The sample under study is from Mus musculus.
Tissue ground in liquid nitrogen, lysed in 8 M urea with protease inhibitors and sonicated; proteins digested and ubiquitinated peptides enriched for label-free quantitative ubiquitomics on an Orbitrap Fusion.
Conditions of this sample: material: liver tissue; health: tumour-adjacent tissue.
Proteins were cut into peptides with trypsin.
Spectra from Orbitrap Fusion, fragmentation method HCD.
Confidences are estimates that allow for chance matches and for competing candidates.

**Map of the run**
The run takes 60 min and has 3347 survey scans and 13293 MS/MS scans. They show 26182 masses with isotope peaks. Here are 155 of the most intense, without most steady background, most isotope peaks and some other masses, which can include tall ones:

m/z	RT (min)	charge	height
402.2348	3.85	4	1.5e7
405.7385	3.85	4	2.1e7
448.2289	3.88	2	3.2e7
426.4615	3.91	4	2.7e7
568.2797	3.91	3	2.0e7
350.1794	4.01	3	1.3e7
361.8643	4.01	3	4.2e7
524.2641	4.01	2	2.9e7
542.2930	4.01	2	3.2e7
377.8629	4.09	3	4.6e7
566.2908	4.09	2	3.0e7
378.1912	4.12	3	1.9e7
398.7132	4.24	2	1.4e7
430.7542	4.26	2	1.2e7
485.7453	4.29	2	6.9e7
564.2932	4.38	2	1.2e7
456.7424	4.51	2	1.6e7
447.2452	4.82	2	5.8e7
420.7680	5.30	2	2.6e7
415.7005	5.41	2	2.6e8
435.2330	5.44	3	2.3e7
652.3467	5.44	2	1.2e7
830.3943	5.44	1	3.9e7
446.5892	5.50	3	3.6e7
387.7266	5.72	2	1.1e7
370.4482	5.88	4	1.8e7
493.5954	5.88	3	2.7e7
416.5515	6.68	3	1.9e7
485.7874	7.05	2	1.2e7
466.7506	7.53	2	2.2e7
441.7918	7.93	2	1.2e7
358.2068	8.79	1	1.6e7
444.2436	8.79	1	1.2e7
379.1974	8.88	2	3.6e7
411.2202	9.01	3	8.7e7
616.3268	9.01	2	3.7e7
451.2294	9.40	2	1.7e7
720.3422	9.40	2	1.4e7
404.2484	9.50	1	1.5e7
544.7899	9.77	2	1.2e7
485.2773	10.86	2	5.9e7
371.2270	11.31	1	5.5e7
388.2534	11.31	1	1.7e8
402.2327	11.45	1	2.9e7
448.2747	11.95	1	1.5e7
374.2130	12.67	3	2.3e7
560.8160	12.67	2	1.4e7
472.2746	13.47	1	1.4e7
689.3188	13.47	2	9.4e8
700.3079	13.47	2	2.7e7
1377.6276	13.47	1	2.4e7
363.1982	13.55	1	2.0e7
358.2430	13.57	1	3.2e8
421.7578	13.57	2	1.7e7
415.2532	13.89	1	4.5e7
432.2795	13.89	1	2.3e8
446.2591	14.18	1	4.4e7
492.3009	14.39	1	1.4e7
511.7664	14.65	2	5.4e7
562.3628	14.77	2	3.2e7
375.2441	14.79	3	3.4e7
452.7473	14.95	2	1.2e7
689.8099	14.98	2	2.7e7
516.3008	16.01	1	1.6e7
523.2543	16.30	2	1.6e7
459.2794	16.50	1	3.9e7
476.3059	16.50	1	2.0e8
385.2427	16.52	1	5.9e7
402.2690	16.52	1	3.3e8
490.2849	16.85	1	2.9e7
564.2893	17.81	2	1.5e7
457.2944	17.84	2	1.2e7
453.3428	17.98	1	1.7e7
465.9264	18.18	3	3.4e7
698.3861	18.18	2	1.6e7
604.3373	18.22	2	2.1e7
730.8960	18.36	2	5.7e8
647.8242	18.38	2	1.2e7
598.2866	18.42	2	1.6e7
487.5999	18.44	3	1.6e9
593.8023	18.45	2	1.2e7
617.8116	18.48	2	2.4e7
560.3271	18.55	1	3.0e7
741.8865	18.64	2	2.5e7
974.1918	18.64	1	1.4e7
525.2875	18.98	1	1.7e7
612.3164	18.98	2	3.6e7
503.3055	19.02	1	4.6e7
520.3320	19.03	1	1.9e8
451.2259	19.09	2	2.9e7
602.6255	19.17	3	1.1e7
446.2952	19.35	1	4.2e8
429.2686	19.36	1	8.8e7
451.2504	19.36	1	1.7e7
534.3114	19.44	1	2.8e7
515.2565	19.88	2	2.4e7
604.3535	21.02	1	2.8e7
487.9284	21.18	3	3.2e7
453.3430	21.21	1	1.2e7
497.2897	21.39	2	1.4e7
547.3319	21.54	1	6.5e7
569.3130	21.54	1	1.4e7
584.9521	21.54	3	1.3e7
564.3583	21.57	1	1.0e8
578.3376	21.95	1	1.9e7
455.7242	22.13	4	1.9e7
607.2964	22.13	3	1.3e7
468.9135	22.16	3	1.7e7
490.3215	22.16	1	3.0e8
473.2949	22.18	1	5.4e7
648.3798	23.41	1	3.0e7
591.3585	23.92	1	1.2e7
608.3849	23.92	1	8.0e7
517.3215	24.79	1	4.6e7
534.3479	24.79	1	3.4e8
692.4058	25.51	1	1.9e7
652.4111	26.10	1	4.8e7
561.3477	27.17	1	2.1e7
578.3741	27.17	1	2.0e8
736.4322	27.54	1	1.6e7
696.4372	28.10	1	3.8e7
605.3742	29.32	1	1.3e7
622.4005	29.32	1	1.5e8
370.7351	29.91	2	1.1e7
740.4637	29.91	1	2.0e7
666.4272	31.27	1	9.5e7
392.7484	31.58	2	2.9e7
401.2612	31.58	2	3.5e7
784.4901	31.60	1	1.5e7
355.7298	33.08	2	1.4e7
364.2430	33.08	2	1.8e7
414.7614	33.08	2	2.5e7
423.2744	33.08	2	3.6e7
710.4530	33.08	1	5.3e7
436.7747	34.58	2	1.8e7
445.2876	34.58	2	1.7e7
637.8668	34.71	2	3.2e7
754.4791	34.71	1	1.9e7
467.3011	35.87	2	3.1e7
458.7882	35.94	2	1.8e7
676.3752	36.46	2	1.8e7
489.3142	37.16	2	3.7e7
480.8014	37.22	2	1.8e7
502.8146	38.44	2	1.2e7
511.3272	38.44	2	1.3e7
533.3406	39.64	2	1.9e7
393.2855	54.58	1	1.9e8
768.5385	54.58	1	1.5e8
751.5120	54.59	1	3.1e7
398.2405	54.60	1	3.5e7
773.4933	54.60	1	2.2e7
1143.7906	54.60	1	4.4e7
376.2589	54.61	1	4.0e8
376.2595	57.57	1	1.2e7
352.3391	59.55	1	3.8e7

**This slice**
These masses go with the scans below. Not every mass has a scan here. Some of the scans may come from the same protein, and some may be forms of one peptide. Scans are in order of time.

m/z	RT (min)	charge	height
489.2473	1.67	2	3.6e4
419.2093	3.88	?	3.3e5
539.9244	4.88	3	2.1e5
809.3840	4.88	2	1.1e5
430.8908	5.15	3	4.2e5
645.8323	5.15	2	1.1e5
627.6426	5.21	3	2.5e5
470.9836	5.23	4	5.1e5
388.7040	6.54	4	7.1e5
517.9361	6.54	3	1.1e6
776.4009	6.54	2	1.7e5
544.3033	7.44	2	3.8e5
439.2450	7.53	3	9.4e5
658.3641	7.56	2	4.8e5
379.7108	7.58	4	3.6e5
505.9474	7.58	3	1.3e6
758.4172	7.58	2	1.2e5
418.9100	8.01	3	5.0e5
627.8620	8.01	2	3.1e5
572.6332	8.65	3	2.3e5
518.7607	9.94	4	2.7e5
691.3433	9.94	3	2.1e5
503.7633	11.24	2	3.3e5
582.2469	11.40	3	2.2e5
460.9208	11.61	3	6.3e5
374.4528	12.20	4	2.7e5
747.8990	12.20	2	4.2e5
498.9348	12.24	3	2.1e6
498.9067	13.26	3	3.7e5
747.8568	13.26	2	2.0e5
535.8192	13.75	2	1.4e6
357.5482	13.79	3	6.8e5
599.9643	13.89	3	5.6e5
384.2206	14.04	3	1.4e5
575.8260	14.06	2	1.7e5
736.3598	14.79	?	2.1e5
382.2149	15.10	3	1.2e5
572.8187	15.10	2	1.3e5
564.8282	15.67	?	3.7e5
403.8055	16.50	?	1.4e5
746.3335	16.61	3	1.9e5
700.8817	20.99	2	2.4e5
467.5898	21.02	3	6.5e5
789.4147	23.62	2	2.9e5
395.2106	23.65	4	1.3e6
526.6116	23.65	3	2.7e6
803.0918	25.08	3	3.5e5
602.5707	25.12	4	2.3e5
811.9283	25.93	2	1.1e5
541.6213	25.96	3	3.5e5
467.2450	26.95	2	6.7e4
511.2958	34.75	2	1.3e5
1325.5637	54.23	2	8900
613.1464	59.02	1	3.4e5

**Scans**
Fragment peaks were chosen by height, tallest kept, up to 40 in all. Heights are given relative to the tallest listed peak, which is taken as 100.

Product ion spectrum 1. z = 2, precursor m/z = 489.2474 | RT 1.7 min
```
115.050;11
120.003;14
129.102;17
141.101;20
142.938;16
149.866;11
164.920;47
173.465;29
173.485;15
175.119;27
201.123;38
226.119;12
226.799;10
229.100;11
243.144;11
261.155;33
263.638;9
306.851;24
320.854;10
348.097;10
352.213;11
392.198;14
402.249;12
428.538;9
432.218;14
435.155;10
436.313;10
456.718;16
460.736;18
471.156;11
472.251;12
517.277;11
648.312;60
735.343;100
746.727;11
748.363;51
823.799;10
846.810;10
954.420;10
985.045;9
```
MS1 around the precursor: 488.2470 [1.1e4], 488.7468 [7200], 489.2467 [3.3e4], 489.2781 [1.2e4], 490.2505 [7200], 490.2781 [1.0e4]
What it could be:
- K(gg)SMDQVR	98%
Source protein: 2'-5'-oligoadenylate synthase 2 (Oas2, E9Q9A9)
Ions assigned:
y6: 735.34
y5: 648.31
y1: 175.12
y3: 402.25
y4: 517.28

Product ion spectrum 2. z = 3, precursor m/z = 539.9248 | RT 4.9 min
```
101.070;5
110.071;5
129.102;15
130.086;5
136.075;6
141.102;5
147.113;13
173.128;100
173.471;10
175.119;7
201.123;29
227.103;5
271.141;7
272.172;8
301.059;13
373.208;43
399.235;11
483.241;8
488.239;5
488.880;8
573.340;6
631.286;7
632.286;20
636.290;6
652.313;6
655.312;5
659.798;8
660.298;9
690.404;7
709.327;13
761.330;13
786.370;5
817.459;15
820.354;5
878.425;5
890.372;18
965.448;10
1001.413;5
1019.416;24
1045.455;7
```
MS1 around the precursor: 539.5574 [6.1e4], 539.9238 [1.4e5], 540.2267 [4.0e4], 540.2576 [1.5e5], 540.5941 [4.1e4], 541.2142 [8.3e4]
What it could be:
- TVVGK(gg)EEEGSDPEK	99%
Source protein: Phospholipid-transporting ATPase ABCA3 (Abca3, Q8R420)
Ions assigned:
a2: 173.13
y3: 373.21
b2: 201.12
y9: 1019.42
y6: 632.29
y8: 890.37
y1-H2O: 129.10
y7: 761.33
y12^2: 709.33
y1: 147.11
internal VGK(gg): 399.24
y11^2 13C: 660.30
y11^2: 659.80
y10^2: 631.29
internal PE: 227.10
y9-H2O: 1001.41
y1-NH3: 130.09
y4: 488.24

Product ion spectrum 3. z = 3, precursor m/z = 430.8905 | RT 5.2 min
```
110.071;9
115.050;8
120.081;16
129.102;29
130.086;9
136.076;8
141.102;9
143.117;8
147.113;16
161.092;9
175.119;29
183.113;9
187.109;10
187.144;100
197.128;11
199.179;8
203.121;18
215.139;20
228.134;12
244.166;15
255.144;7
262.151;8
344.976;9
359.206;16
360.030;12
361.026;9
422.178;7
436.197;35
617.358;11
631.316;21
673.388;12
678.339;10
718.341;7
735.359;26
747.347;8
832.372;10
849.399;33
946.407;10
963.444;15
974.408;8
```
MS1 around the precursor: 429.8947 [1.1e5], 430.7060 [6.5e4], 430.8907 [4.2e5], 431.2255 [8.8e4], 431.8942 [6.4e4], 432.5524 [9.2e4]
What it could be:
- TILNNGK(gg)TC(cam)R	99%
Source protein: Carbonic anhydrase 3 (Ca3, P16015)
Ions assigned:
a2: 187.14
y3: 436.20
y6: 849.40
y1: 175.12
y5: 735.36
b2: 215.14
y7: 963.44
internal LN: 228.13
b2-H2O: 197.13
y6-NH3: 832.37
y7-NH3: 946.41
y4: 678.34

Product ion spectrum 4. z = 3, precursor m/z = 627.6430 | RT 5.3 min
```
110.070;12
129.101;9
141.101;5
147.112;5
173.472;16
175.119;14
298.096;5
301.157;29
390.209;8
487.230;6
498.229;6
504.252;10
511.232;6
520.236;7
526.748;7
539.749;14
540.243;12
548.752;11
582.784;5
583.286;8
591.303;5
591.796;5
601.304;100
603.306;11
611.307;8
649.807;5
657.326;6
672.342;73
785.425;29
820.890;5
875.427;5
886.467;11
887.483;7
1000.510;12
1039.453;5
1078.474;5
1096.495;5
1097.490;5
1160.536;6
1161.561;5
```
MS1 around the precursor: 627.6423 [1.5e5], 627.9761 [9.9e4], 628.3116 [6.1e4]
What it could be:
- K(gg)NNIHC(cam)NTIAPNAGSR	99%
Source protein: Peroxisomal multifunctional enzyme type 2 (Hsd17b4, P51660)
Ions assigned:
y6: 601.30
y7: 672.34
y6^2: 301.16
y8: 785.43
y1: 175.12
b8-H2O^2: 539.75
y10: 1000.51
imm. H: 110.07
b8-NH3^2: 540.24
b8^2: 548.75
y9: 886.47
y5: 504.25
y4: 390.21
y11: 1160.54
b7^2: 498.23
y5-NH3: 487.23
b8 13C: 1097.49
internal HC(cam): 298.10
b8: 1096.50

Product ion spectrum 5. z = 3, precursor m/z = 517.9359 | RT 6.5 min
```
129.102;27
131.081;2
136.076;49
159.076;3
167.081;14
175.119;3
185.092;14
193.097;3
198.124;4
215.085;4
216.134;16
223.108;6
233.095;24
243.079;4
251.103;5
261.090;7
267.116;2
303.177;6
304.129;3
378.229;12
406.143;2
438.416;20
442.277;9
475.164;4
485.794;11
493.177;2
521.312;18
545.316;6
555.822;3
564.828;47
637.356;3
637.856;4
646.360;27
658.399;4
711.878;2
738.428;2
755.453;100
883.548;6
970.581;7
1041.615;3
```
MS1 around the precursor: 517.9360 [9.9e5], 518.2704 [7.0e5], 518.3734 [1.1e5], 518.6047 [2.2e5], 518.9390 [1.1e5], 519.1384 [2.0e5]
What it could be:
- EMYSASKPLK(gg)GAR	99%
Source protein: Adenosylhomocysteinase (Ahcy, P50247)
Ions assigned:
y6: 755.45
imm. Y: 136.08
y10^2: 564.83
y11^2: 646.36
a2: 233.10
y9^2: 521.31
internal SK: 216.13
y6^2: 378.23
y8^2: 485.79
y7^2: 442.28
b2: 261.09
y8: 970.58
internal YS-CO: 223.11
y3: 303.18
y4: 545.32
y7: 883.55
internal YS: 251.10
y5: 658.40
b2-H2O: 243.08
y11-H2O^2 13C: 637.86
internal SK-H2O: 198.12
y11-H2O^2: 637.36
y1: 175.12
internal SA: 159.08
y10-H2O^2: 555.82
y9: 1041.62
y6-NH3: 738.43
b4-H2O: 493.18
b3-H2O: 406.14
y12^2: 711.88
internal SA-CO: 131.08

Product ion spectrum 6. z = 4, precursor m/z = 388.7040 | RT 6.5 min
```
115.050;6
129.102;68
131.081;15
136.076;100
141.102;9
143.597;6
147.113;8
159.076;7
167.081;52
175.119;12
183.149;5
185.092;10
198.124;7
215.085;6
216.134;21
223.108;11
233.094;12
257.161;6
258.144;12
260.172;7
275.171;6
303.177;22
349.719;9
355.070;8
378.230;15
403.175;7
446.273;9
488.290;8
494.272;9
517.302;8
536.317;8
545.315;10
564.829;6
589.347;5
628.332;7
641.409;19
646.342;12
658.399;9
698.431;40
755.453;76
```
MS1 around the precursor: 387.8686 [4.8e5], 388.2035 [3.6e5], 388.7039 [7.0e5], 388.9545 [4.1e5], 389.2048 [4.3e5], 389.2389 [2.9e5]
The same neutral mass as scan 5, in a different charge state and at about the same time. Recurring here: that scan's y1, y3, y4, y5, y6, y6^2 and y10^2.
What it could be:
- EMYSASKPLK(gg)GAR	99%
Source protein: Adenosylhomocysteinase (Ahcy, P50247)
Ions assigned:
imm. Y: 136.08
y6: 755.45
y3: 303.18
y6^2: 378.23
y1: 175.12
a2: 233.09
y4: 545.32
y5: 658.40
y10^2: 564.83

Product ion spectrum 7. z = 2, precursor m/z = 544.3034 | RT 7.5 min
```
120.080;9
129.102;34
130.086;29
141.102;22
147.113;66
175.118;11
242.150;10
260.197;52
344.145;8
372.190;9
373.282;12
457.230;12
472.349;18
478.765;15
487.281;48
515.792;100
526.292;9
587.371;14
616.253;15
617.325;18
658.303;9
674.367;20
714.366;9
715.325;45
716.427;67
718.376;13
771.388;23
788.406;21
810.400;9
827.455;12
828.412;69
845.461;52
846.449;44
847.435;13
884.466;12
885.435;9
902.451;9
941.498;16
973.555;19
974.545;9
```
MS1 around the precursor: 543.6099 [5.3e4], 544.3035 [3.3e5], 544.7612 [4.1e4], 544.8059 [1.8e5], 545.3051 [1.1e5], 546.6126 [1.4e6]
What it could be:
- K(gg)EEDVIIK	99%
Source protein: Solute carrier family 22 (organic cation transporter), member 26 (Slc22a26, Q91WJ2)
Ions assigned:
b6: 828.41
y6: 716.43
y1: 147.11
y7: 845.46
y2: 260.20
b5: 715.33
y1-H2O: 129.10
y1-NH3: 130.09
y4: 472.35
b7: 941.50
b4: 616.25
y5: 587.37
internal EDVI: 457.23
y7-H2O: 827.46
y3: 373.28
b2: 372.19
b6-H2O: 810.40
internal EDV: 344.15

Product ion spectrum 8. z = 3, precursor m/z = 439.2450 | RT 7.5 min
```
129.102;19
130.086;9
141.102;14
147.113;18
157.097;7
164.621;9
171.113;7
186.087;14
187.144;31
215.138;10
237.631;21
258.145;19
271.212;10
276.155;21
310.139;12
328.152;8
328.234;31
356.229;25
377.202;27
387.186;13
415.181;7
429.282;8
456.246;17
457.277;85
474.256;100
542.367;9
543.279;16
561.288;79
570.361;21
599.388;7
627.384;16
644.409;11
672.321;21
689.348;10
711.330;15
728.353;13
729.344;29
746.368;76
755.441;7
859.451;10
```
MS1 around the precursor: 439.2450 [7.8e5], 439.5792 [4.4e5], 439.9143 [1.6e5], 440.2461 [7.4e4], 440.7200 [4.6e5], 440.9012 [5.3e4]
What it could be:
- K(gg)ITIGQSPTEK	99%
Source protein: C-1-tetrahydrofolate synthase, cytoplasmic (Mthfd1, Q922D8)
Ions assigned:
y4: 474.26
b3: 457.28
y5: 561.29
y7: 746.37
internal IT-CO: 187.14
a2: 328.23
y7-NH3: 729.34
y3: 377.20
b2: 356.23
y4^2: 237.63
b4: 570.36
y2: 276.16
y6-NH3: 672.32
y1-H2O: 129.10
y2-H2O: 258.15
y1: 147.11
y4-H2O: 456.25
y5-H2O: 543.28
b5: 627.38
internal GQ: 186.09
y7-H2O: 728.35
internal PTE-H2O: 310.14
y6: 689.35
y8: 859.45
internal IT: 215.14
y1-NH3: 130.09
a4: 542.37
a3: 429.28
internal PTE: 328.15
b6: 755.44
a5: 599.39
internal IG: 171.11
internal SPTE: 415.18

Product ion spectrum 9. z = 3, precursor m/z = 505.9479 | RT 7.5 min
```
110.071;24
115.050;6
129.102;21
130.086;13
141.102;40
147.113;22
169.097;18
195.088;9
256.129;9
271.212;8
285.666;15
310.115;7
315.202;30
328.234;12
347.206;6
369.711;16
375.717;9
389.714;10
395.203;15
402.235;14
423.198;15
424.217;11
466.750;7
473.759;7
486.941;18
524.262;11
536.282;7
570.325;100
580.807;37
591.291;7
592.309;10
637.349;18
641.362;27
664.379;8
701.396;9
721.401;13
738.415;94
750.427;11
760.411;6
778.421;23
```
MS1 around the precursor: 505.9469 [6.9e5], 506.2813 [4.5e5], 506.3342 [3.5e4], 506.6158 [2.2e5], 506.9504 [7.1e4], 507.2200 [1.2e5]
What it could be:
- K(gg)LLDGHPAPASPAK	99%
Source protein: Transmembrane protein 176B (Tmem176b, Q9R1Q6)
Ions assigned:
y6: 570.33
y8: 738.42
internal PA-CO: 141.10
y12^2: 580.81
y3: 315.20
b5: 641.36
imm. H: 110.07
b6: 778.42
y1: 147.11
y1-H2O: 129.10
y13^2: 637.35
internal PA: 169.10
y8^2: 369.71
y6^2: 285.67
internal LDGH: 423.20
y4: 402.24
y1-NH3: 130.09
a2: 328.23
internal PAPAS: 424.22
y11^2: 524.26
a6: 750.43
b11-H2O^2: 592.31
b6^2: 389.71
internal PAS: 256.13
internal GH: 195.09
internal DGH: 310.12
y10^2: 466.75
b8^2: 473.76
b6-H2O: 760.41

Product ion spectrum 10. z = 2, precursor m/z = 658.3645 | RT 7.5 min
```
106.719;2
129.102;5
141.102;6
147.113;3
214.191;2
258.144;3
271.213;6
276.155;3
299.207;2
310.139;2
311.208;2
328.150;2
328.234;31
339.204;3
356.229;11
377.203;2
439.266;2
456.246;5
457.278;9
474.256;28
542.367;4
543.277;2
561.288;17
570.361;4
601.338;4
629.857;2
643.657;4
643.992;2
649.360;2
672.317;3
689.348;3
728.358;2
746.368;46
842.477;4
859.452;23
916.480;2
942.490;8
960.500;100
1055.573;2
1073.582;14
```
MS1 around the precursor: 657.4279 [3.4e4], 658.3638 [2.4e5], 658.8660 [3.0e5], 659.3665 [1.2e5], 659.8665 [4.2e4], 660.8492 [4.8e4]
The same neutral mass as scan 8, at another charge and at about the same time. Shared peaks include that scan's y1, y2, y3, y4, y5, y6, y7 and y8.
What it could be:
- K(gg)ITIGQSPTEK	99%
Source protein: C-1-tetrahydrofolate synthase, cytoplasmic (Mthfd1, Q922D8)
Ions assigned:
y9: 960.50
y7: 746.37
a2: 328.23
y4: 474.26
y8: 859.45
y5: 561.29
y10: 1073.58
b2: 356.23
b3: 457.28
y9-H2O: 942.49
y4-H2O: 456.25
y1-H2O: 129.10
b4: 570.36
a4: 542.37
b7: 842.48
y1: 147.11
y6: 689.35
y2: 276.16
b2-NH3: 339.20
y2-H2O: 258.14
y6-NH3: 672.32
precursor-H2O^2: 649.36
y3: 377.20
y5-H2O: 543.28
b3-H2O: 439.27
y7-H2O: 728.36
y10-H2O: 1055.57
internal PTE-H2O: 310.14
internal PTE: 328.15

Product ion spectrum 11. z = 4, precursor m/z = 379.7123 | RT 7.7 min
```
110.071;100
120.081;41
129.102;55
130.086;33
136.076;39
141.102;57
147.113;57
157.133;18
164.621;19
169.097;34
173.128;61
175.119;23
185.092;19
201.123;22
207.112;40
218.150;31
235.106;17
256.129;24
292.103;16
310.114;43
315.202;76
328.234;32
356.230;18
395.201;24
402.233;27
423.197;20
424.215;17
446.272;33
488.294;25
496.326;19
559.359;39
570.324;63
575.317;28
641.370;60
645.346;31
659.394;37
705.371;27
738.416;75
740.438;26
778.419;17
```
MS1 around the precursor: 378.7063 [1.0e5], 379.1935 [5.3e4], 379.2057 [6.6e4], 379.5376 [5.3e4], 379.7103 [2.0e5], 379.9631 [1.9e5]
The same neutral mass as scan 9, at another charge and at about the same time. The peaks in common include that scan's b6, y1, y3, y4, y6 and y8.
What it could be:
- K(gg)LLDGHPAPASPAK	99%
Source protein: Transmembrane protein 176B (Tmem176b, Q9R1Q6)
Ions assigned:
imm. H: 110.07
y3: 315.20
y8: 738.42
y6: 570.32
y1: 147.11
internal PA-CO: 141.10
y1-H2O: 129.10
internal DGH: 310.11
internal PA: 169.10
y1-NH3: 130.09
a2: 328.23
y2: 218.15
y4: 402.23
internal PAS: 256.13
y2-NH3: 201.12
internal LDGH: 423.20
internal SP: 185.09
b2: 356.23
b6: 778.42
internal PAPAS: 424.22

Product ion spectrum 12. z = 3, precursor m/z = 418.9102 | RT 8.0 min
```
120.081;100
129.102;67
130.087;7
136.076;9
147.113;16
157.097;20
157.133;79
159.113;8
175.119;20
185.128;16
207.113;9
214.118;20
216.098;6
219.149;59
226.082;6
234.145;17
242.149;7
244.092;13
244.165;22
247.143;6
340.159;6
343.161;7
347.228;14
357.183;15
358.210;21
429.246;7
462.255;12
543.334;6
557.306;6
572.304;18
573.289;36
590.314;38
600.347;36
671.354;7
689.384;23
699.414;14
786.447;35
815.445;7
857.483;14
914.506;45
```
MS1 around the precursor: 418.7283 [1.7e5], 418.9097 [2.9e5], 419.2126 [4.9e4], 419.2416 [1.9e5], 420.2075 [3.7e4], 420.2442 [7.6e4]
What it could be:
- ALGVGASVK(gg)NPK	99%
Source protein: Peroxisomal multifunctional enzyme type 2 (Hsd17b4, P51660)
Ions assigned:
a2: 157.13
y1-H2O: 129.10
y8: 914.51
y4: 600.35
y6: 786.45
y2: 244.17
y3: 358.21
internal GVG: 214.12
y1: 147.11
b2: 185.13
y5: 699.41
y7: 857.48
y1-NH3: 130.09
y7^2: 429.25
b3: 242.15
internal GAS: 216.10

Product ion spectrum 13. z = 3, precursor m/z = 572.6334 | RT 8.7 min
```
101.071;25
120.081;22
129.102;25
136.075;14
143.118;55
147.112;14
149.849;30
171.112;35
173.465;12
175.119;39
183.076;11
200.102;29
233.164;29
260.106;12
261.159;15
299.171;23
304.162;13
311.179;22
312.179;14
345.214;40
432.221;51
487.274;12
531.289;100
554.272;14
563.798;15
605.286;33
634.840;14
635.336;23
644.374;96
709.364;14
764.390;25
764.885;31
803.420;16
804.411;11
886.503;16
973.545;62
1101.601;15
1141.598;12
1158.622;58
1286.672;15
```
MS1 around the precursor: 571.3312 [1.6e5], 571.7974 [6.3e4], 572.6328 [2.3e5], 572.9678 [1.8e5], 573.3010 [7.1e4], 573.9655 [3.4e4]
What it could be:
- VAQMQGQSK(gg)IVQER	99%
Source protein: Cytochrome P450 7B1 (Cyp7b1, Q60991)
Ions assigned:
y4: 531.29
y5: 644.37
y7: 973.55
y9: 1158.62
a2: 143.12
y3: 432.22
y1: 175.12
b2: 171.11
y12-NH3^2: 764.89
internal AQ: 200.10
imm. Q: 101.07
y12-H2O^2: 764.39
y10-NH3^2: 635.34
b3: 299.17
y6: 886.50
y10: 1286.67
y8: 1101.60
y10-H2O^2: 634.84
y11^2: 709.36
y2: 304.16
y9-NH3: 1141.60
y7^2: 487.27
internal QM: 260.11

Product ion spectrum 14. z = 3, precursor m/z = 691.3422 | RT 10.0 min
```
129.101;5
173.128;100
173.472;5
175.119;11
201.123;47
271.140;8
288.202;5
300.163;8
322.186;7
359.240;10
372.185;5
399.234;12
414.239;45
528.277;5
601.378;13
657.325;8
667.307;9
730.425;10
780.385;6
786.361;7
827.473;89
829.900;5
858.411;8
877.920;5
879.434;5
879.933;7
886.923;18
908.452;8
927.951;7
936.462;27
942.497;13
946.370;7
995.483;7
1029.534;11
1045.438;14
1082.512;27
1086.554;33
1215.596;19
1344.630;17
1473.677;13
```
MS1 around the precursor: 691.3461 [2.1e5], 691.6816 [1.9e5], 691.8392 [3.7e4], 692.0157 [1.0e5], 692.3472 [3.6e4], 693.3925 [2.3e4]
Relative to scan 2, the neutral mass is about 454.25 Da heavier. Recurring here: scan 2's b2. Shifted by that mass: scan 2's y1 to 601.38 (y4 here), y3 to 827.47 (y6 here), y4 to 942.50 (y7 here), y6 to 1086.55 (y9 here), y7 to 1215.60 (y10 here).
What it could be:
- TVVGK(gg)EEEGSDPEK(gg)ALR	85%
Source protein: Phospholipid-transporting ATPase ABCA3 (Abca3, Q8R420)
Ions assigned:
a2: 173.13
y6: 827.47
b2: 201.12
y6^2: 414.24
y9: 1086.55
y15^2: 936.46
y10: 1215.60
y14^2: 886.92
y11: 1344.63
y12: 1473.68
y4: 601.38
y7: 942.50
internal VGK(gg): 399.23
y1: 175.12
y8: 1029.53
y5: 730.43
y3: 359.24
y13^2: 858.41
y15-NH3^2: 927.95
internal VGK(gg)E: 528.28
y14-H2O^2: 877.92
y2: 288.20
internal K(gg)E: 372.19

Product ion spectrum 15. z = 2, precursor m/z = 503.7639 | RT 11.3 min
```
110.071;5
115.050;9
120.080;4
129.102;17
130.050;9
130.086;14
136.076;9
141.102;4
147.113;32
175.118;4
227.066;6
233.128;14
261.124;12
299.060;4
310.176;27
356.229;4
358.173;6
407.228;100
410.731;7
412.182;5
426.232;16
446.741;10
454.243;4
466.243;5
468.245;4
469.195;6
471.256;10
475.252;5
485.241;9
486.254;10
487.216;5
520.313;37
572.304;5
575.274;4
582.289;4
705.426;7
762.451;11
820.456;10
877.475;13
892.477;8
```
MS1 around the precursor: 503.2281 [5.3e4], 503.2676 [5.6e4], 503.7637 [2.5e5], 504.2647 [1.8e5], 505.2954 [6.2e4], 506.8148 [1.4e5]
What it could be:
- (ac)-SDK(gg)LPYK	99%
Source protein: Adenosylhomocysteinase (Ahcy, P50247)
Ions assigned:
y3: 407.23
y4: 520.31
y1: 147.11
y2: 310.18
y1-H2O: 129.10
y1-NH3: 130.09
internal PY-CO: 233.13
y6: 877.48
internal PY: 261.12
y5: 762.45
internal DK(gg)L: 471.26
imm. Y: 136.08
b1: 130.05
b2-H2O: 227.07
internal DK(gg): 358.17
b3: 487.22
b4-H2O: 582.29
internal K(gg)L: 356.23

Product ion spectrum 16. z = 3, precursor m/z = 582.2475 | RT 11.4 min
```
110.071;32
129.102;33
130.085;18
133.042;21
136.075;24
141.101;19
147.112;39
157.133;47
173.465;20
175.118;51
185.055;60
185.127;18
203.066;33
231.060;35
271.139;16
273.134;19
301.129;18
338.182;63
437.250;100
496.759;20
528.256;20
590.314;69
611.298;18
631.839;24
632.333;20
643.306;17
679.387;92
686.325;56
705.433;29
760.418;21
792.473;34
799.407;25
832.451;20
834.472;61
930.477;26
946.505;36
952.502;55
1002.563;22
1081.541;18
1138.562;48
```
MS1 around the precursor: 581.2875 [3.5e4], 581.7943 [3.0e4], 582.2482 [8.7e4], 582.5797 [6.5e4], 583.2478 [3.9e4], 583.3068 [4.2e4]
What it could be:
- DDDNM(ox)GEC(cam)LK(gg)VYR	99%
Source protein: Immunity-related GTPase family M protein 1 (Irgm1, Q60766)
Ions assigned:
y3: 437.25
y4: 679.39
y2: 338.18
y6: 952.50
y1: 175.12
y8: 1138.56
b2: 231.06
y5: 792.47
a2: 203.07
imm. Y: 136.08
imm. C(cam): 133.04
y7: 1081.54
y9^2: 643.31

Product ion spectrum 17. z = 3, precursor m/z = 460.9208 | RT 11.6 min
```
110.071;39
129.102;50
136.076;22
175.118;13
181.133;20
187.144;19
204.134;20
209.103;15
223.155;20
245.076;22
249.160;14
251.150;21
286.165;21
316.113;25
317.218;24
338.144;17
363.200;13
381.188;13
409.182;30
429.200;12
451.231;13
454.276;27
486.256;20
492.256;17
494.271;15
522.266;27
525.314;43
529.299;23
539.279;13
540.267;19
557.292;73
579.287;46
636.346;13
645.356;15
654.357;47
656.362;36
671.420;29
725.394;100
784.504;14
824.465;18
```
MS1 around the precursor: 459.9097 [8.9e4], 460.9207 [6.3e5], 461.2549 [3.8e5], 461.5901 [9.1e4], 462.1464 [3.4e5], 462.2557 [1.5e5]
What it could be:
- KLDEAVAEAHLGK	99%
Source protein: Adenosylhomocysteinase (Ahcy, P50247)
Ions assigned:
y7: 725.39
b5: 557.29
y1-H2O: 129.10
y6: 654.36
y5: 525.31
imm. H: 110.07
b6: 656.36
internal AEAH: 409.18
y4: 454.28
internal DEA: 316.11
y3: 317.22
a5: 529.30
internal DE: 245.08
internal HL: 251.15
internal HL-CO: 223.16
b4: 486.26
y2: 204.13
b5-NH3: 540.27
y8: 824.47
internal EAH: 338.14
internal AH: 209.10
y7^2: 363.20
y6-H2O: 636.35
b5-H2O: 539.28
internal EAHL: 451.23
internal LDEA: 429.20

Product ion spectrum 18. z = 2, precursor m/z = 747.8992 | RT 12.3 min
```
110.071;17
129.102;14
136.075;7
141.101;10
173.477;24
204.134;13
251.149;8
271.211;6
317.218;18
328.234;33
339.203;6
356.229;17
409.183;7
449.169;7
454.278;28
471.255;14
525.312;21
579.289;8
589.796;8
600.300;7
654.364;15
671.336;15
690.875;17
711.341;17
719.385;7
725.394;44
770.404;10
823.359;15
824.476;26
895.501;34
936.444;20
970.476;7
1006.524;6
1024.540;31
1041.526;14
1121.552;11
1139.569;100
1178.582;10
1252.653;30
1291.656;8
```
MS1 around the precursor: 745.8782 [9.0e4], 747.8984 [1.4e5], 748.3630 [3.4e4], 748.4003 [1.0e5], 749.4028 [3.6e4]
Relative to scan 17, this peptide measures about 114.04 Da heavier. Shared peaks include scan 17's y2, y3, y4, y5, y6 and y7. Moved by the same mass: scan 17's b4 to 600.30, b5 to 671.34, b6 to 770.40.
What it could be:
- K(gg)LDEAVAEAHLGK	99%
Source protein: Adenosylhomocysteinase (Ahcy, P50247)
Ions assigned:
y11: 1139.57
y7: 725.39
y9: 895.50
a2: 328.23
y10: 1024.54
y12: 1252.65
y4: 454.28
y5: 525.31
y3: 317.22
imm. H: 110.07
b2: 356.23
y6: 654.36
b5: 671.34
b3: 471.26
b9: 1041.53
y1-H2O: 129.10
y2: 204.13
y11-H2O: 1121.55
b6: 770.40
b10: 1178.58
b10^2: 589.80
b11: 1291.66
internal HL: 251.15
internal AEAH: 409.18
b8: 970.48
b4: 600.30
b2-NH3: 339.20
y10-H2O: 1006.52

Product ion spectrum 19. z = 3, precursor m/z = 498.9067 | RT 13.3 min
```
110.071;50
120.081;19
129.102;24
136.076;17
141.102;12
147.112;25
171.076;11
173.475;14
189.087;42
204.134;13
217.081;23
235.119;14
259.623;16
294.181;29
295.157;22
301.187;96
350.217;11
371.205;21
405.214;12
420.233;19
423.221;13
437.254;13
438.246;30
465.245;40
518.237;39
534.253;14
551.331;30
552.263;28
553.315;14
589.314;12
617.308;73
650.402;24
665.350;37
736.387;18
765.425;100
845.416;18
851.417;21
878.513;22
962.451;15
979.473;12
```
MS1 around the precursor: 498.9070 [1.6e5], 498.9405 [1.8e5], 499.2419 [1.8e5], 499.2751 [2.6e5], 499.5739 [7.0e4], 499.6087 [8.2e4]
What it could be:
- SEGK(gg)QDALEEFK	99%
Source protein: Phospholipid-transporting ATPase ABCA3 (Abca3, Q8R420)
Ions assigned:
a2: 189.09
y5: 665.35
y2: 294.18
y4: 552.26
y1: 147.11
y1-H2O: 129.10
b2: 217.08
y7: 851.42
imm. F: 120.08
y6: 736.39
y8-NH3: 962.45
y4-H2O: 534.25
y3: 423.22
y3-H2O: 405.21
y8: 979.47

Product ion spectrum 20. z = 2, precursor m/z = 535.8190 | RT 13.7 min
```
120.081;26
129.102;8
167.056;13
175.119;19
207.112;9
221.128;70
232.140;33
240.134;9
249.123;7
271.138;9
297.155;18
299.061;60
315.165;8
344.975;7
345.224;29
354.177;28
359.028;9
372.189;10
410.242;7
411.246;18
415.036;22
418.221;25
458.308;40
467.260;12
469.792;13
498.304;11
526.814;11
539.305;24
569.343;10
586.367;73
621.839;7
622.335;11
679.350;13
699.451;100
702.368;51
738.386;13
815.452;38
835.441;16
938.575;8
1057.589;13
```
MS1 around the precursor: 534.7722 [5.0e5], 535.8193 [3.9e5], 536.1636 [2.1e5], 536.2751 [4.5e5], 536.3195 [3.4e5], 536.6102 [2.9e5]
What it could be:
- EK(gg)IQLLGR	99%
Source protein: Alpha-aminoadipic semialdehyde dehydrogenase (Aldh7a1, Q9DBF1)
Ions assigned:
y6: 699.45
y5: 586.37
y4: 458.31
y2: 232.14
y3: 345.22
b2-H2O: 354.18
y1: 175.12
b6-H2O^2: 411.25
b3-H2O: 467.26
precursor-H2O^2: 526.81
y5-NH3: 569.34
b2: 372.19

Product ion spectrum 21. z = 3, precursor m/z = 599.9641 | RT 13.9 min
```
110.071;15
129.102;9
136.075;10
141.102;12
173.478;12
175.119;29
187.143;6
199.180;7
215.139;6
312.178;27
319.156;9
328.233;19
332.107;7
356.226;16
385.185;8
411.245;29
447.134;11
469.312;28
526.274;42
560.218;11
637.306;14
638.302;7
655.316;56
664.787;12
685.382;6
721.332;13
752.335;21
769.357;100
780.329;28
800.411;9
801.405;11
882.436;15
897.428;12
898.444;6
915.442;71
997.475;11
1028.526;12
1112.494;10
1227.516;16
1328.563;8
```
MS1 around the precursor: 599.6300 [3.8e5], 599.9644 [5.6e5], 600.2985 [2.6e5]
What it could be:
- K(gg)LLTDDDLNEDVHR picked at isotope +1	99%
Source protein: Cytochrome P450 7B1 (Cyp7b1, Q60991)
Ions assigned:
y6: 769.36
b7: 915.44
y5: 655.32
y4: 526.27
y3: 411.25
y1: 175.12
b3: 469.31
y2: 312.18
y6-NH3: 752.34
a2: 328.23
b2: 356.23
y10: 1227.52
imm. H: 110.07
y7: 882.44
y5-H2O: 637.31
y12^2: 721.33
b7-H2O: 897.43
b8: 1028.53
y11^2: 664.79
y8: 997.48
internal TDDD: 447.13
y9: 1112.49
b6: 800.41
y5-H2O^2: 319.16
y11: 1328.56
y6^2: 385.19
internal TDD: 332.11
b5: 685.38
internal LT: 215.14
internal LT-CO: 187.14

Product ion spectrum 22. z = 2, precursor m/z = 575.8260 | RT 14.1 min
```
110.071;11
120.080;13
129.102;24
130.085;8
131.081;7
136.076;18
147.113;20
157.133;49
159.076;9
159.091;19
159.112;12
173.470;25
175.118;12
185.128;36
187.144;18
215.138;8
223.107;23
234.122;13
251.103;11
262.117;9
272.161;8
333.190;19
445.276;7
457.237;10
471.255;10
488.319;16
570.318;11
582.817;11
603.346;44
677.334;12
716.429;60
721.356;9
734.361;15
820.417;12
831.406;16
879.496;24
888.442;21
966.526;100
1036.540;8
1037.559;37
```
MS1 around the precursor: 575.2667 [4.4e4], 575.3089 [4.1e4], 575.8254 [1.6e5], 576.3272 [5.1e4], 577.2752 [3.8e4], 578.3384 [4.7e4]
What it could be:
- LASYLDK(gg)VK	99%
Source protein: Keratin, type I cytoskeletal 18 (Krt18, P05784) (or a close relative)
Ions assigned:
y7: 966.53
y5: 716.43
a2: 157.13
y4: 603.35
y8: 1037.56
b2: 185.13
y6: 879.50
y1-H2O: 129.10
internal SY-CO: 223.11
b7-NH3: 888.44
y1: 147.11
imm. Y: 136.08
y3: 488.32
internal SY: 251.10
internal DK(gg)V: 457.24
internal LDK(gg): 471.26
internal AS: 159.08
y1-NH3: 130.09
b3: 272.16
internal AS-CO: 131.08

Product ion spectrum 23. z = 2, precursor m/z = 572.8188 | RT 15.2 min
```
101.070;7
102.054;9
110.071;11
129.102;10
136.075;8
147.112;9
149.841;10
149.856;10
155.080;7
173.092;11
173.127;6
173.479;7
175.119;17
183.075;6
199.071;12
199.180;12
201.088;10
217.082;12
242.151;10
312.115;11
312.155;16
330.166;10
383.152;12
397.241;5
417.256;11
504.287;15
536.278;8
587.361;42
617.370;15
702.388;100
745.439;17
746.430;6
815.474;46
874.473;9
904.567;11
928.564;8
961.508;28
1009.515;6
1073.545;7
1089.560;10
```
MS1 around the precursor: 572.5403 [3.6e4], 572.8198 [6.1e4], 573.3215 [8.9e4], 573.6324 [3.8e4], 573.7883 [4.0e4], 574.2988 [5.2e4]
What it could be:
- ESLIDGIK(gg)R	99%
Source protein: Adenosylhomocysteinase (Ahcy, P50247) (or a close relative)
Ions assigned:
y5: 702.39
y6: 815.47
y4: 587.36
y1: 175.12
b3-H2O: 312.16
b2-H2O: 199.07
b2: 217.08
y2: 417.26
b3: 330.17
a1: 102.05
y7: 928.56

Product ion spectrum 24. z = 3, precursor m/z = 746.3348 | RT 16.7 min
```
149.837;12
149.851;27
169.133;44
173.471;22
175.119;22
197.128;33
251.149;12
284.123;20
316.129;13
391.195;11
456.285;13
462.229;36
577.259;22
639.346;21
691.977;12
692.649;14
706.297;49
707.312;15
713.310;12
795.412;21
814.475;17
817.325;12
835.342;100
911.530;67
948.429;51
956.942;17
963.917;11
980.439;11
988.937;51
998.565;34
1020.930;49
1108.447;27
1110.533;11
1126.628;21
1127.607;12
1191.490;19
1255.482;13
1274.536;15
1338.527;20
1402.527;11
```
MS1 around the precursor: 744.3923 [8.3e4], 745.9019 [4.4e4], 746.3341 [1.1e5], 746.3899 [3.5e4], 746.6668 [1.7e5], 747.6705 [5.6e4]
What it could be:
- VPPADLK(gg)M(ox)M(ox)C(cam)LEEDASER	99%
Source protein: Solute carrier family 22 member 1 (Slc22a1, O08966)
Ions assigned:
y7: 835.34
y8: 948.43
y16-CH4SO^2: 988.94
y6: 706.30
y16^2: 1020.93
a2: 169.13
y4: 462.23
b2: 197.13
y9: 1108.45
y1: 175.12
y5: 577.26
internal PADLK(gg): 639.35
internal PAD: 284.12
y11-CH4SO: 1338.53
y10-CH4SO: 1191.49
y10: 1255.48
y17^3: 713.31
y7-H2O: 817.33
y15-NH3^2: 963.92
y3: 391.20
y11: 1402.53

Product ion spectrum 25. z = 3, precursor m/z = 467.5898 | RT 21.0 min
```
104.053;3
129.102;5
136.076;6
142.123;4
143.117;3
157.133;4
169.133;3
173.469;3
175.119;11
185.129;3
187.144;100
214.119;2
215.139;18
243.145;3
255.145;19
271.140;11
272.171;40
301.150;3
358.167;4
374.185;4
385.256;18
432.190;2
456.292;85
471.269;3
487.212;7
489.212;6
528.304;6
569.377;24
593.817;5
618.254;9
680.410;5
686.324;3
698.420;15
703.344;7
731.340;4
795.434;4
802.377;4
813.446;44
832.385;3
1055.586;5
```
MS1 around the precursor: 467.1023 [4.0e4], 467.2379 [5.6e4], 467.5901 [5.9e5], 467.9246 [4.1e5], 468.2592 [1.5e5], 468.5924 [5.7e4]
What it could be:
- TIMK(gg)DEIAIPR	99%
Source protein: Solute carrier family 22 (organic cation transporter), member 26 (Slc22a26, Q91WJ2)
Ions assigned:
a2: 187.14
y4: 456.29
y7: 813.45
y2: 272.17
y5: 569.38
y2-NH3: 255.15
y3: 385.26
b2: 215.14
y6: 698.42
y1: 175.12
internal MK(gg)DE: 618.25
internal K(gg)DE: 487.21
b5: 703.34
internal MK(gg)D: 489.21
y8: 1055.59
y6-H2O: 680.41
y9^2: 593.82
internal MK(gg): 374.19
internal IA-CO: 157.13
y7-H2O: 795.43
internal IA: 185.13
imm. M: 104.05
b6: 832.39
b5-NH3: 686.32

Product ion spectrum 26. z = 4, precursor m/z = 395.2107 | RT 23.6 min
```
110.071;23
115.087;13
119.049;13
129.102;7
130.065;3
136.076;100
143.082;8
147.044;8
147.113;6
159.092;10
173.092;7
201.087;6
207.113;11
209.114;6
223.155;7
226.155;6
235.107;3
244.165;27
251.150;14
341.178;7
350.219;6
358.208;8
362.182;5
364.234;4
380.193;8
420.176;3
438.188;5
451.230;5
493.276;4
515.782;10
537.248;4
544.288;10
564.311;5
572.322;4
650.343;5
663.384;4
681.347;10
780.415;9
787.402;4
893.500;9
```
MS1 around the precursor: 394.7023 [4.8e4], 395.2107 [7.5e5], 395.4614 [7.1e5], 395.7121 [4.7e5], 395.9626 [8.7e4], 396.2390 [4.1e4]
What it could be:
- YAAELHLVHWNPK	99%
Source protein: Carbonic anhydrase 3 (Ca3, P16015)
Ions assigned:
imm. Y: 136.08
y2: 244.17
imm. H: 110.07
internal LH: 251.15
internal AA-CO: 115.09
a2: 207.11
y8^2: 515.78
y5: 681.35
imm. W: 159.09
y4: 544.29
y6: 780.42
y7: 893.50
internal AA: 143.08
internal ELH: 380.19
y3: 358.21
y5^2: 341.18
y1-H2O: 129.10
internal AE-CO: 173.09
internal LH-CO: 223.16
y2-H2O: 226.16
internal HLV: 350.22
y1: 147.11
internal AE: 201.09
internal ELH-H2O: 362.18
internal HWN: 438.19
internal AELH: 451.23
internal ELHL: 493.28
internal LHL: 364.23
y9^2: 572.32
b2: 235.11

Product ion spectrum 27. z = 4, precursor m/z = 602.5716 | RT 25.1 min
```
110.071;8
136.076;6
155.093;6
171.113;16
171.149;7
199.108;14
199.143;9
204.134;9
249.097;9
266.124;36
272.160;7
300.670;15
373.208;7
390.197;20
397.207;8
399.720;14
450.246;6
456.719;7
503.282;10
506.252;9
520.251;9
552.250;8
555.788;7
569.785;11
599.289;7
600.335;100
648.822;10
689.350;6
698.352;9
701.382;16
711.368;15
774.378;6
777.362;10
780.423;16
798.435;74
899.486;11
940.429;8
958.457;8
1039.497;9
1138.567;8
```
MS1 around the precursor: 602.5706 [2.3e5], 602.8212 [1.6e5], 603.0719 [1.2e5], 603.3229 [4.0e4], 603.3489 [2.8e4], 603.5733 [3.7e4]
What it could be:
- HQPDGK(gg)YVVVTGITPTPLGEGK	99%
Source protein: C-1-tetrahydrofolate synthase, cytoplasmic (Mthfd1, Q922D8)
Ions assigned:
y6: 600.34
y8: 798.44
b2: 266.12
y4: 390.20
internal GI: 171.11
y8-H2O: 780.42
y7: 701.38
y6^2: 300.67
internal TP: 199.11
y8^2: 399.72
b9^2: 569.79
y9: 899.49
y5: 503.28
b6: 777.36
b12^2: 698.35
b8: 1039.50
b8^2: 520.25
y2: 204.13
b2-NH3: 249.10
internal VV: 199.14
internal TPTP: 397.21
imm. H: 110.07
b7: 940.43
b9: 1138.57
internal VV-CO: 171.15
internal TGI: 272.16
internal TGIT: 373.21
imm. Y: 136.08
y9^2: 450.25
b12-H2O^2: 689.35
internal PDGK(gg)YV: 774.38

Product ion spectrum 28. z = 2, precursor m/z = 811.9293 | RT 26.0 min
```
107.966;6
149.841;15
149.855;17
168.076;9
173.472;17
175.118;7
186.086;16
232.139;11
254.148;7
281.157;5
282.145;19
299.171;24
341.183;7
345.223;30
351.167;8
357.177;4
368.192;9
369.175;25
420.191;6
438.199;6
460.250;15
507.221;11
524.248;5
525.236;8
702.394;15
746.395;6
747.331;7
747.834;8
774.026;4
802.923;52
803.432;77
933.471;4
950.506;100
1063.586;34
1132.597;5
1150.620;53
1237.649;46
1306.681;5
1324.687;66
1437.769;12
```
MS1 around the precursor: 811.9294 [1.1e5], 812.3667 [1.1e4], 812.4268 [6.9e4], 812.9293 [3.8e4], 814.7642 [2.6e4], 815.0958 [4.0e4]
What it could be:
- QGLSSSIFTK(gg)DLGR	99%
Source protein: Alpha-aminoadipic semialdehyde dehydrogenase (Aldh7a1, Q9DBF1)
Ions assigned:
y7: 950.51
y6: 803.43
y11: 1324.69
y9: 1150.62
precursor-H2O^2: 802.92
y10: 1237.65
y8: 1063.59
y3: 345.22
b4-NH3: 369.18
b3: 299.17
b3-NH3: 282.15
b2: 186.09
y5: 702.39
y4: 460.25
y12: 1437.77
y2: 232.14
b2-H2O: 168.08
b4-H2O: 368.19
y1: 175.12
y9-H2O: 1132.60
y11-H2O: 1306.68
b3-H2O: 281.16
y7-NH3: 933.47

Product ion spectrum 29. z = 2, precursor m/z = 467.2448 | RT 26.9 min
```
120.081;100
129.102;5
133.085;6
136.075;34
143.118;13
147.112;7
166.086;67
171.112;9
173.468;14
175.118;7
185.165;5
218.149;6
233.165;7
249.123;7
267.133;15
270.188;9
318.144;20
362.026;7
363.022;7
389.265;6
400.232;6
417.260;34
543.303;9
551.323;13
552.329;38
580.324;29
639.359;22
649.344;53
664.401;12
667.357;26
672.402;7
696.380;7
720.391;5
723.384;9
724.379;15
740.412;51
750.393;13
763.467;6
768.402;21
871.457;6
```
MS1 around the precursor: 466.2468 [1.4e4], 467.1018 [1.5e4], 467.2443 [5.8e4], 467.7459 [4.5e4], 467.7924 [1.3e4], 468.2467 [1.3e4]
What it could be:
- RLFYSTF	98%
Source protein: Enoyl-CoA hydratase, mitochondrial (Echs1, Q8BH95)
Ions assigned:
imm. F: 120.08
y1: 166.09
b5-H2O: 649.34
a6: 740.41
a4: 552.33
b3: 417.26
imm. Y: 136.08
b4: 580.32
b5: 667.36
a5: 639.36
b6: 768.40
y2: 267.13
b6-H2O: 750.39
b2: 270.19
y2-H2O: 249.12
a3: 389.27
b3-NH3: 400.23

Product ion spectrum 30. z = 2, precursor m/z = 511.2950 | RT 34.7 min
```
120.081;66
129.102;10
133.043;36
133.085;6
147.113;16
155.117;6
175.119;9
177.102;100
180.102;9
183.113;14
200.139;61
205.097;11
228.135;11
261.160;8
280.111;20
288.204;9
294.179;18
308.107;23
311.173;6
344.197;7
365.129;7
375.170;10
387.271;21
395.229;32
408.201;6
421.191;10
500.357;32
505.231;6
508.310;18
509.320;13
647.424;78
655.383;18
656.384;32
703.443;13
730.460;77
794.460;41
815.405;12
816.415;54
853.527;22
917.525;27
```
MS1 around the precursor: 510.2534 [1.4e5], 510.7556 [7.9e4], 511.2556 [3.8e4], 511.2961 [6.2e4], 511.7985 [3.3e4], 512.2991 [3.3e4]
What it could be:
- NLM(ox)FLVLR	99%
Source protein: Asparagine--tRNA ligase, cytoplasmic (Nars1, Q8BP47)
Ions assigned:
y5: 647.42
y6-CH4SO: 730.46
imm. F: 120.08
a2: 200.14
y6: 794.46
y4: 500.36
y3: 387.27
b2: 228.14
b3: 375.17
y1: 175.12
y2: 288.20
b3-CH4SO: 311.17
Probably co-isolated: GFC(cam)FITFK (2+, m/z 510.25): y1 147.11, b2 205.10, y2 294.18, b3 365.13, y3 395.23, y4 508.31, y5 655.38

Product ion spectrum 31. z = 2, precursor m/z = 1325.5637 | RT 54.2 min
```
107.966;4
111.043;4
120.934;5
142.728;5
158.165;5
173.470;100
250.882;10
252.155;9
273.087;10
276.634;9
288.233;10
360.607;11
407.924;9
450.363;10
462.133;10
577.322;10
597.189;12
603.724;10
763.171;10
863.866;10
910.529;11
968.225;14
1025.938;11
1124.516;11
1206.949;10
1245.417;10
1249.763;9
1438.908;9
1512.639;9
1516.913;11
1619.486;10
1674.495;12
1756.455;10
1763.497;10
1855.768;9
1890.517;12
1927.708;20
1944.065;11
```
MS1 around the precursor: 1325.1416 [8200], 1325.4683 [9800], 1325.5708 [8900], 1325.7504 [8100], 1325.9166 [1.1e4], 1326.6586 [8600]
What it could be: unassigned

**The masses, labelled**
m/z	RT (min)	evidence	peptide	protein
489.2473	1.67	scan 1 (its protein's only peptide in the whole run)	K(gg)SMDQVR	Oas2 (rests on one peptide)
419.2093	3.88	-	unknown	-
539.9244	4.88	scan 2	TVVGK(gg)EEEGSDPEK	Abca3
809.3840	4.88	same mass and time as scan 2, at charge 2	TVVGK(gg)EEEGSDPEK	Abca3
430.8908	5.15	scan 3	TILNNGK(gg)TC(cam)R	Ca3
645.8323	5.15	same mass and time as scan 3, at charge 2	TILNNGK(gg)TC(cam)R	Ca3
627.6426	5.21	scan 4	K(gg)NNIHC(cam)NTIAPNAGSR	Hsd17b4
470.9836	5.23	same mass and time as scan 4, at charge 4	K(gg)NNIHC(cam)NTIAPNAGSR	Hsd17b4
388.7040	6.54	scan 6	EMYSASKPLK(gg)GAR	Ahcy
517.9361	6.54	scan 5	EMYSASKPLK(gg)GAR	Ahcy
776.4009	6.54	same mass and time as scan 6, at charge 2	EMYSASKPLK(gg)GAR	Ahcy
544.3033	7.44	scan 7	K(gg)EEDVIIK	Slc22a26
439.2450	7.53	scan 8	K(gg)ITIGQSPTEK	Mthfd1
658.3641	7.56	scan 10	K(gg)ITIGQSPTEK	Mthfd1
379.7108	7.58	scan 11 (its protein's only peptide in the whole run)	K(gg)LLDGHPAPASPAK	Tmem176b (rests on one peptide)
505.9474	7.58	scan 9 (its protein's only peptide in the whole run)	K(gg)LLDGHPAPASPAK	Tmem176b (rests on one peptide)
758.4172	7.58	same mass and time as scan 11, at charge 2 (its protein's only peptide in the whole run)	K(gg)LLDGHPAPASPAK	Tmem176b (rests on one peptide)
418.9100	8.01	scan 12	ALGVGASVK(gg)NPK	Hsd17b4
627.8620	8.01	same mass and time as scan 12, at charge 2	ALGVGASVK(gg)NPK	Hsd17b4
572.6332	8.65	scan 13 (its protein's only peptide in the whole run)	VAQMQGQSK(gg)IVQER	Cyp7b1 (rests on one peptide)
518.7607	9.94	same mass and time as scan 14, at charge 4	TVVGK(gg)EEEGSDPEK(gg)ALR	Abca3
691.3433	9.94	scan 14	TVVGK(gg)EEEGSDPEK(gg)ALR	Abca3
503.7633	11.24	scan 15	(ac)-SDK(gg)LPYK	Ahcy
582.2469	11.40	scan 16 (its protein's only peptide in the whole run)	DDDNM(ox)GEC(cam)LK(gg)VYR	Irgm1 (rests on one peptide)
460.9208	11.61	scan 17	KLDEAVAEAHLGK	Ahcy
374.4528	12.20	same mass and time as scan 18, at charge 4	K(gg)LDEAVAEAHLGK	Ahcy
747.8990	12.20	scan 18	K(gg)LDEAVAEAHLGK	Ahcy
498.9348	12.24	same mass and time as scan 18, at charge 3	K(gg)LDEAVAEAHLGK	Ahcy
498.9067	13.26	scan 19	SEGK(gg)QDALEEFK	Abca3
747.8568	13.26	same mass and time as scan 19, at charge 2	SEGK(gg)QDALEEFK	Abca3
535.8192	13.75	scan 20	EK(gg)IQLLGR	Aldh7a1
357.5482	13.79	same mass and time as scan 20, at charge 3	EK(gg)IQLLGR	Aldh7a1
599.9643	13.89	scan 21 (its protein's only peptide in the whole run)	K(gg)LLTDDDLNEDVHR picked at isotope +1	Cyp7b1 (rests on one peptide)
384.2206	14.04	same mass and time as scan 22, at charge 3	LASYLDK(gg)VK	Krt18 (or a close relative)
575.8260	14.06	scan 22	LASYLDK(gg)VK	Krt18 (or a close relative)
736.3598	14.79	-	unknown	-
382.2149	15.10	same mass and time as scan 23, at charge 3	ESLIDGIK(gg)R	Ahcy (or a close relative)
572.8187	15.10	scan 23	ESLIDGIK(gg)R	Ahcy (or a close relative)
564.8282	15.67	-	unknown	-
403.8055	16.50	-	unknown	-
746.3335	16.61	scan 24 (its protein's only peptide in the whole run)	VPPADLK(gg)M(ox)M(ox)C(cam)LEEDASER	Slc22a1 (rests on one peptide)
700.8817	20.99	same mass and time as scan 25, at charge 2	TIMK(gg)DEIAIPR	Slc22a26
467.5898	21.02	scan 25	TIMK(gg)DEIAIPR	Slc22a26
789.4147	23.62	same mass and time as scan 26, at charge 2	YAAELHLVHWNPK	Ca3
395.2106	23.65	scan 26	YAAELHLVHWNPK	Ca3
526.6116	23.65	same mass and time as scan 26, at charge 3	YAAELHLVHWNPK	Ca3
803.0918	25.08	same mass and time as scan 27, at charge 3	HQPDGK(gg)YVVVTGITPTPLGEGK	Mthfd1
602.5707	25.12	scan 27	HQPDGK(gg)YVVVTGITPTPLGEGK	Mthfd1
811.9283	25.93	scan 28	QGLSSSIFTK(gg)DLGR	Aldh7a1
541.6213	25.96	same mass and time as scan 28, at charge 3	QGLSSSIFTK(gg)DLGR	Aldh7a1
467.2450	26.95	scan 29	RLFYSTF	Echs1
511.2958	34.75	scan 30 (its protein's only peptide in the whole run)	NLM(ox)FLVLR	Nars1 (rests on one peptide)
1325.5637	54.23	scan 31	unknown	-
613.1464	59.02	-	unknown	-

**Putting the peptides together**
- Scans 2, 14 and 19: 3 peptides of Phospholipid-transporting ATPase ABCA3 (Abca3, Q8R420). These scans cover residues 499-515 and 1617-1628 of its 1704 residues.
- Scans 3 and 26: 2 peptides of Carbonic anhydrase 3 (Ca3, P16015). These scans cover residues 58-67 and 114-126 of its 260 residues.
- Scans 4 and 12: 2 peptides of Peroxisomal multifunctional enzyme type 2 (Hsd17b4, P51660). These scans cover residues 184-199 and 347-358 of its 735 residues.
- Scans 5, 6, 15, 17, 18 and 23: 4 peptides of Adenosylhomocysteinase (Ahcy, P50247). These scans cover residues 2-8, 37-49, 197-205 and 389-401 of its 432 residues. 1 of the peptides could also come from a close relative.
- Scans 7 and 25: 2 peptides of Solute carrier family 22 (organic cation transporter), member 26 (Slc22a26, Q91WJ2). These scans cover residues 322-332 and 541-548 of its 552 residues.
- Scans 8, 10 and 27: 2 peptides of C-1-tetrahydrofolate synthase, cytoplasmic (Mthfd1, Q922D8). These scans cover residues 365-386 and 543-553 of its 935 residues.
- Scans 13 and 21: 2 peptides of Cytochrome P450 7B1 (Cyp7b1, Q60991). These scans cover residues 125-138 and 252-265 of its 507 residues.
- Scans 20 and 28: 2 peptides of Alpha-aminoadipic semialdehyde dehydrogenase (Aldh7a1, Q9DBF1). These scans cover residues 123-130 and 453-466 of its 539 residues.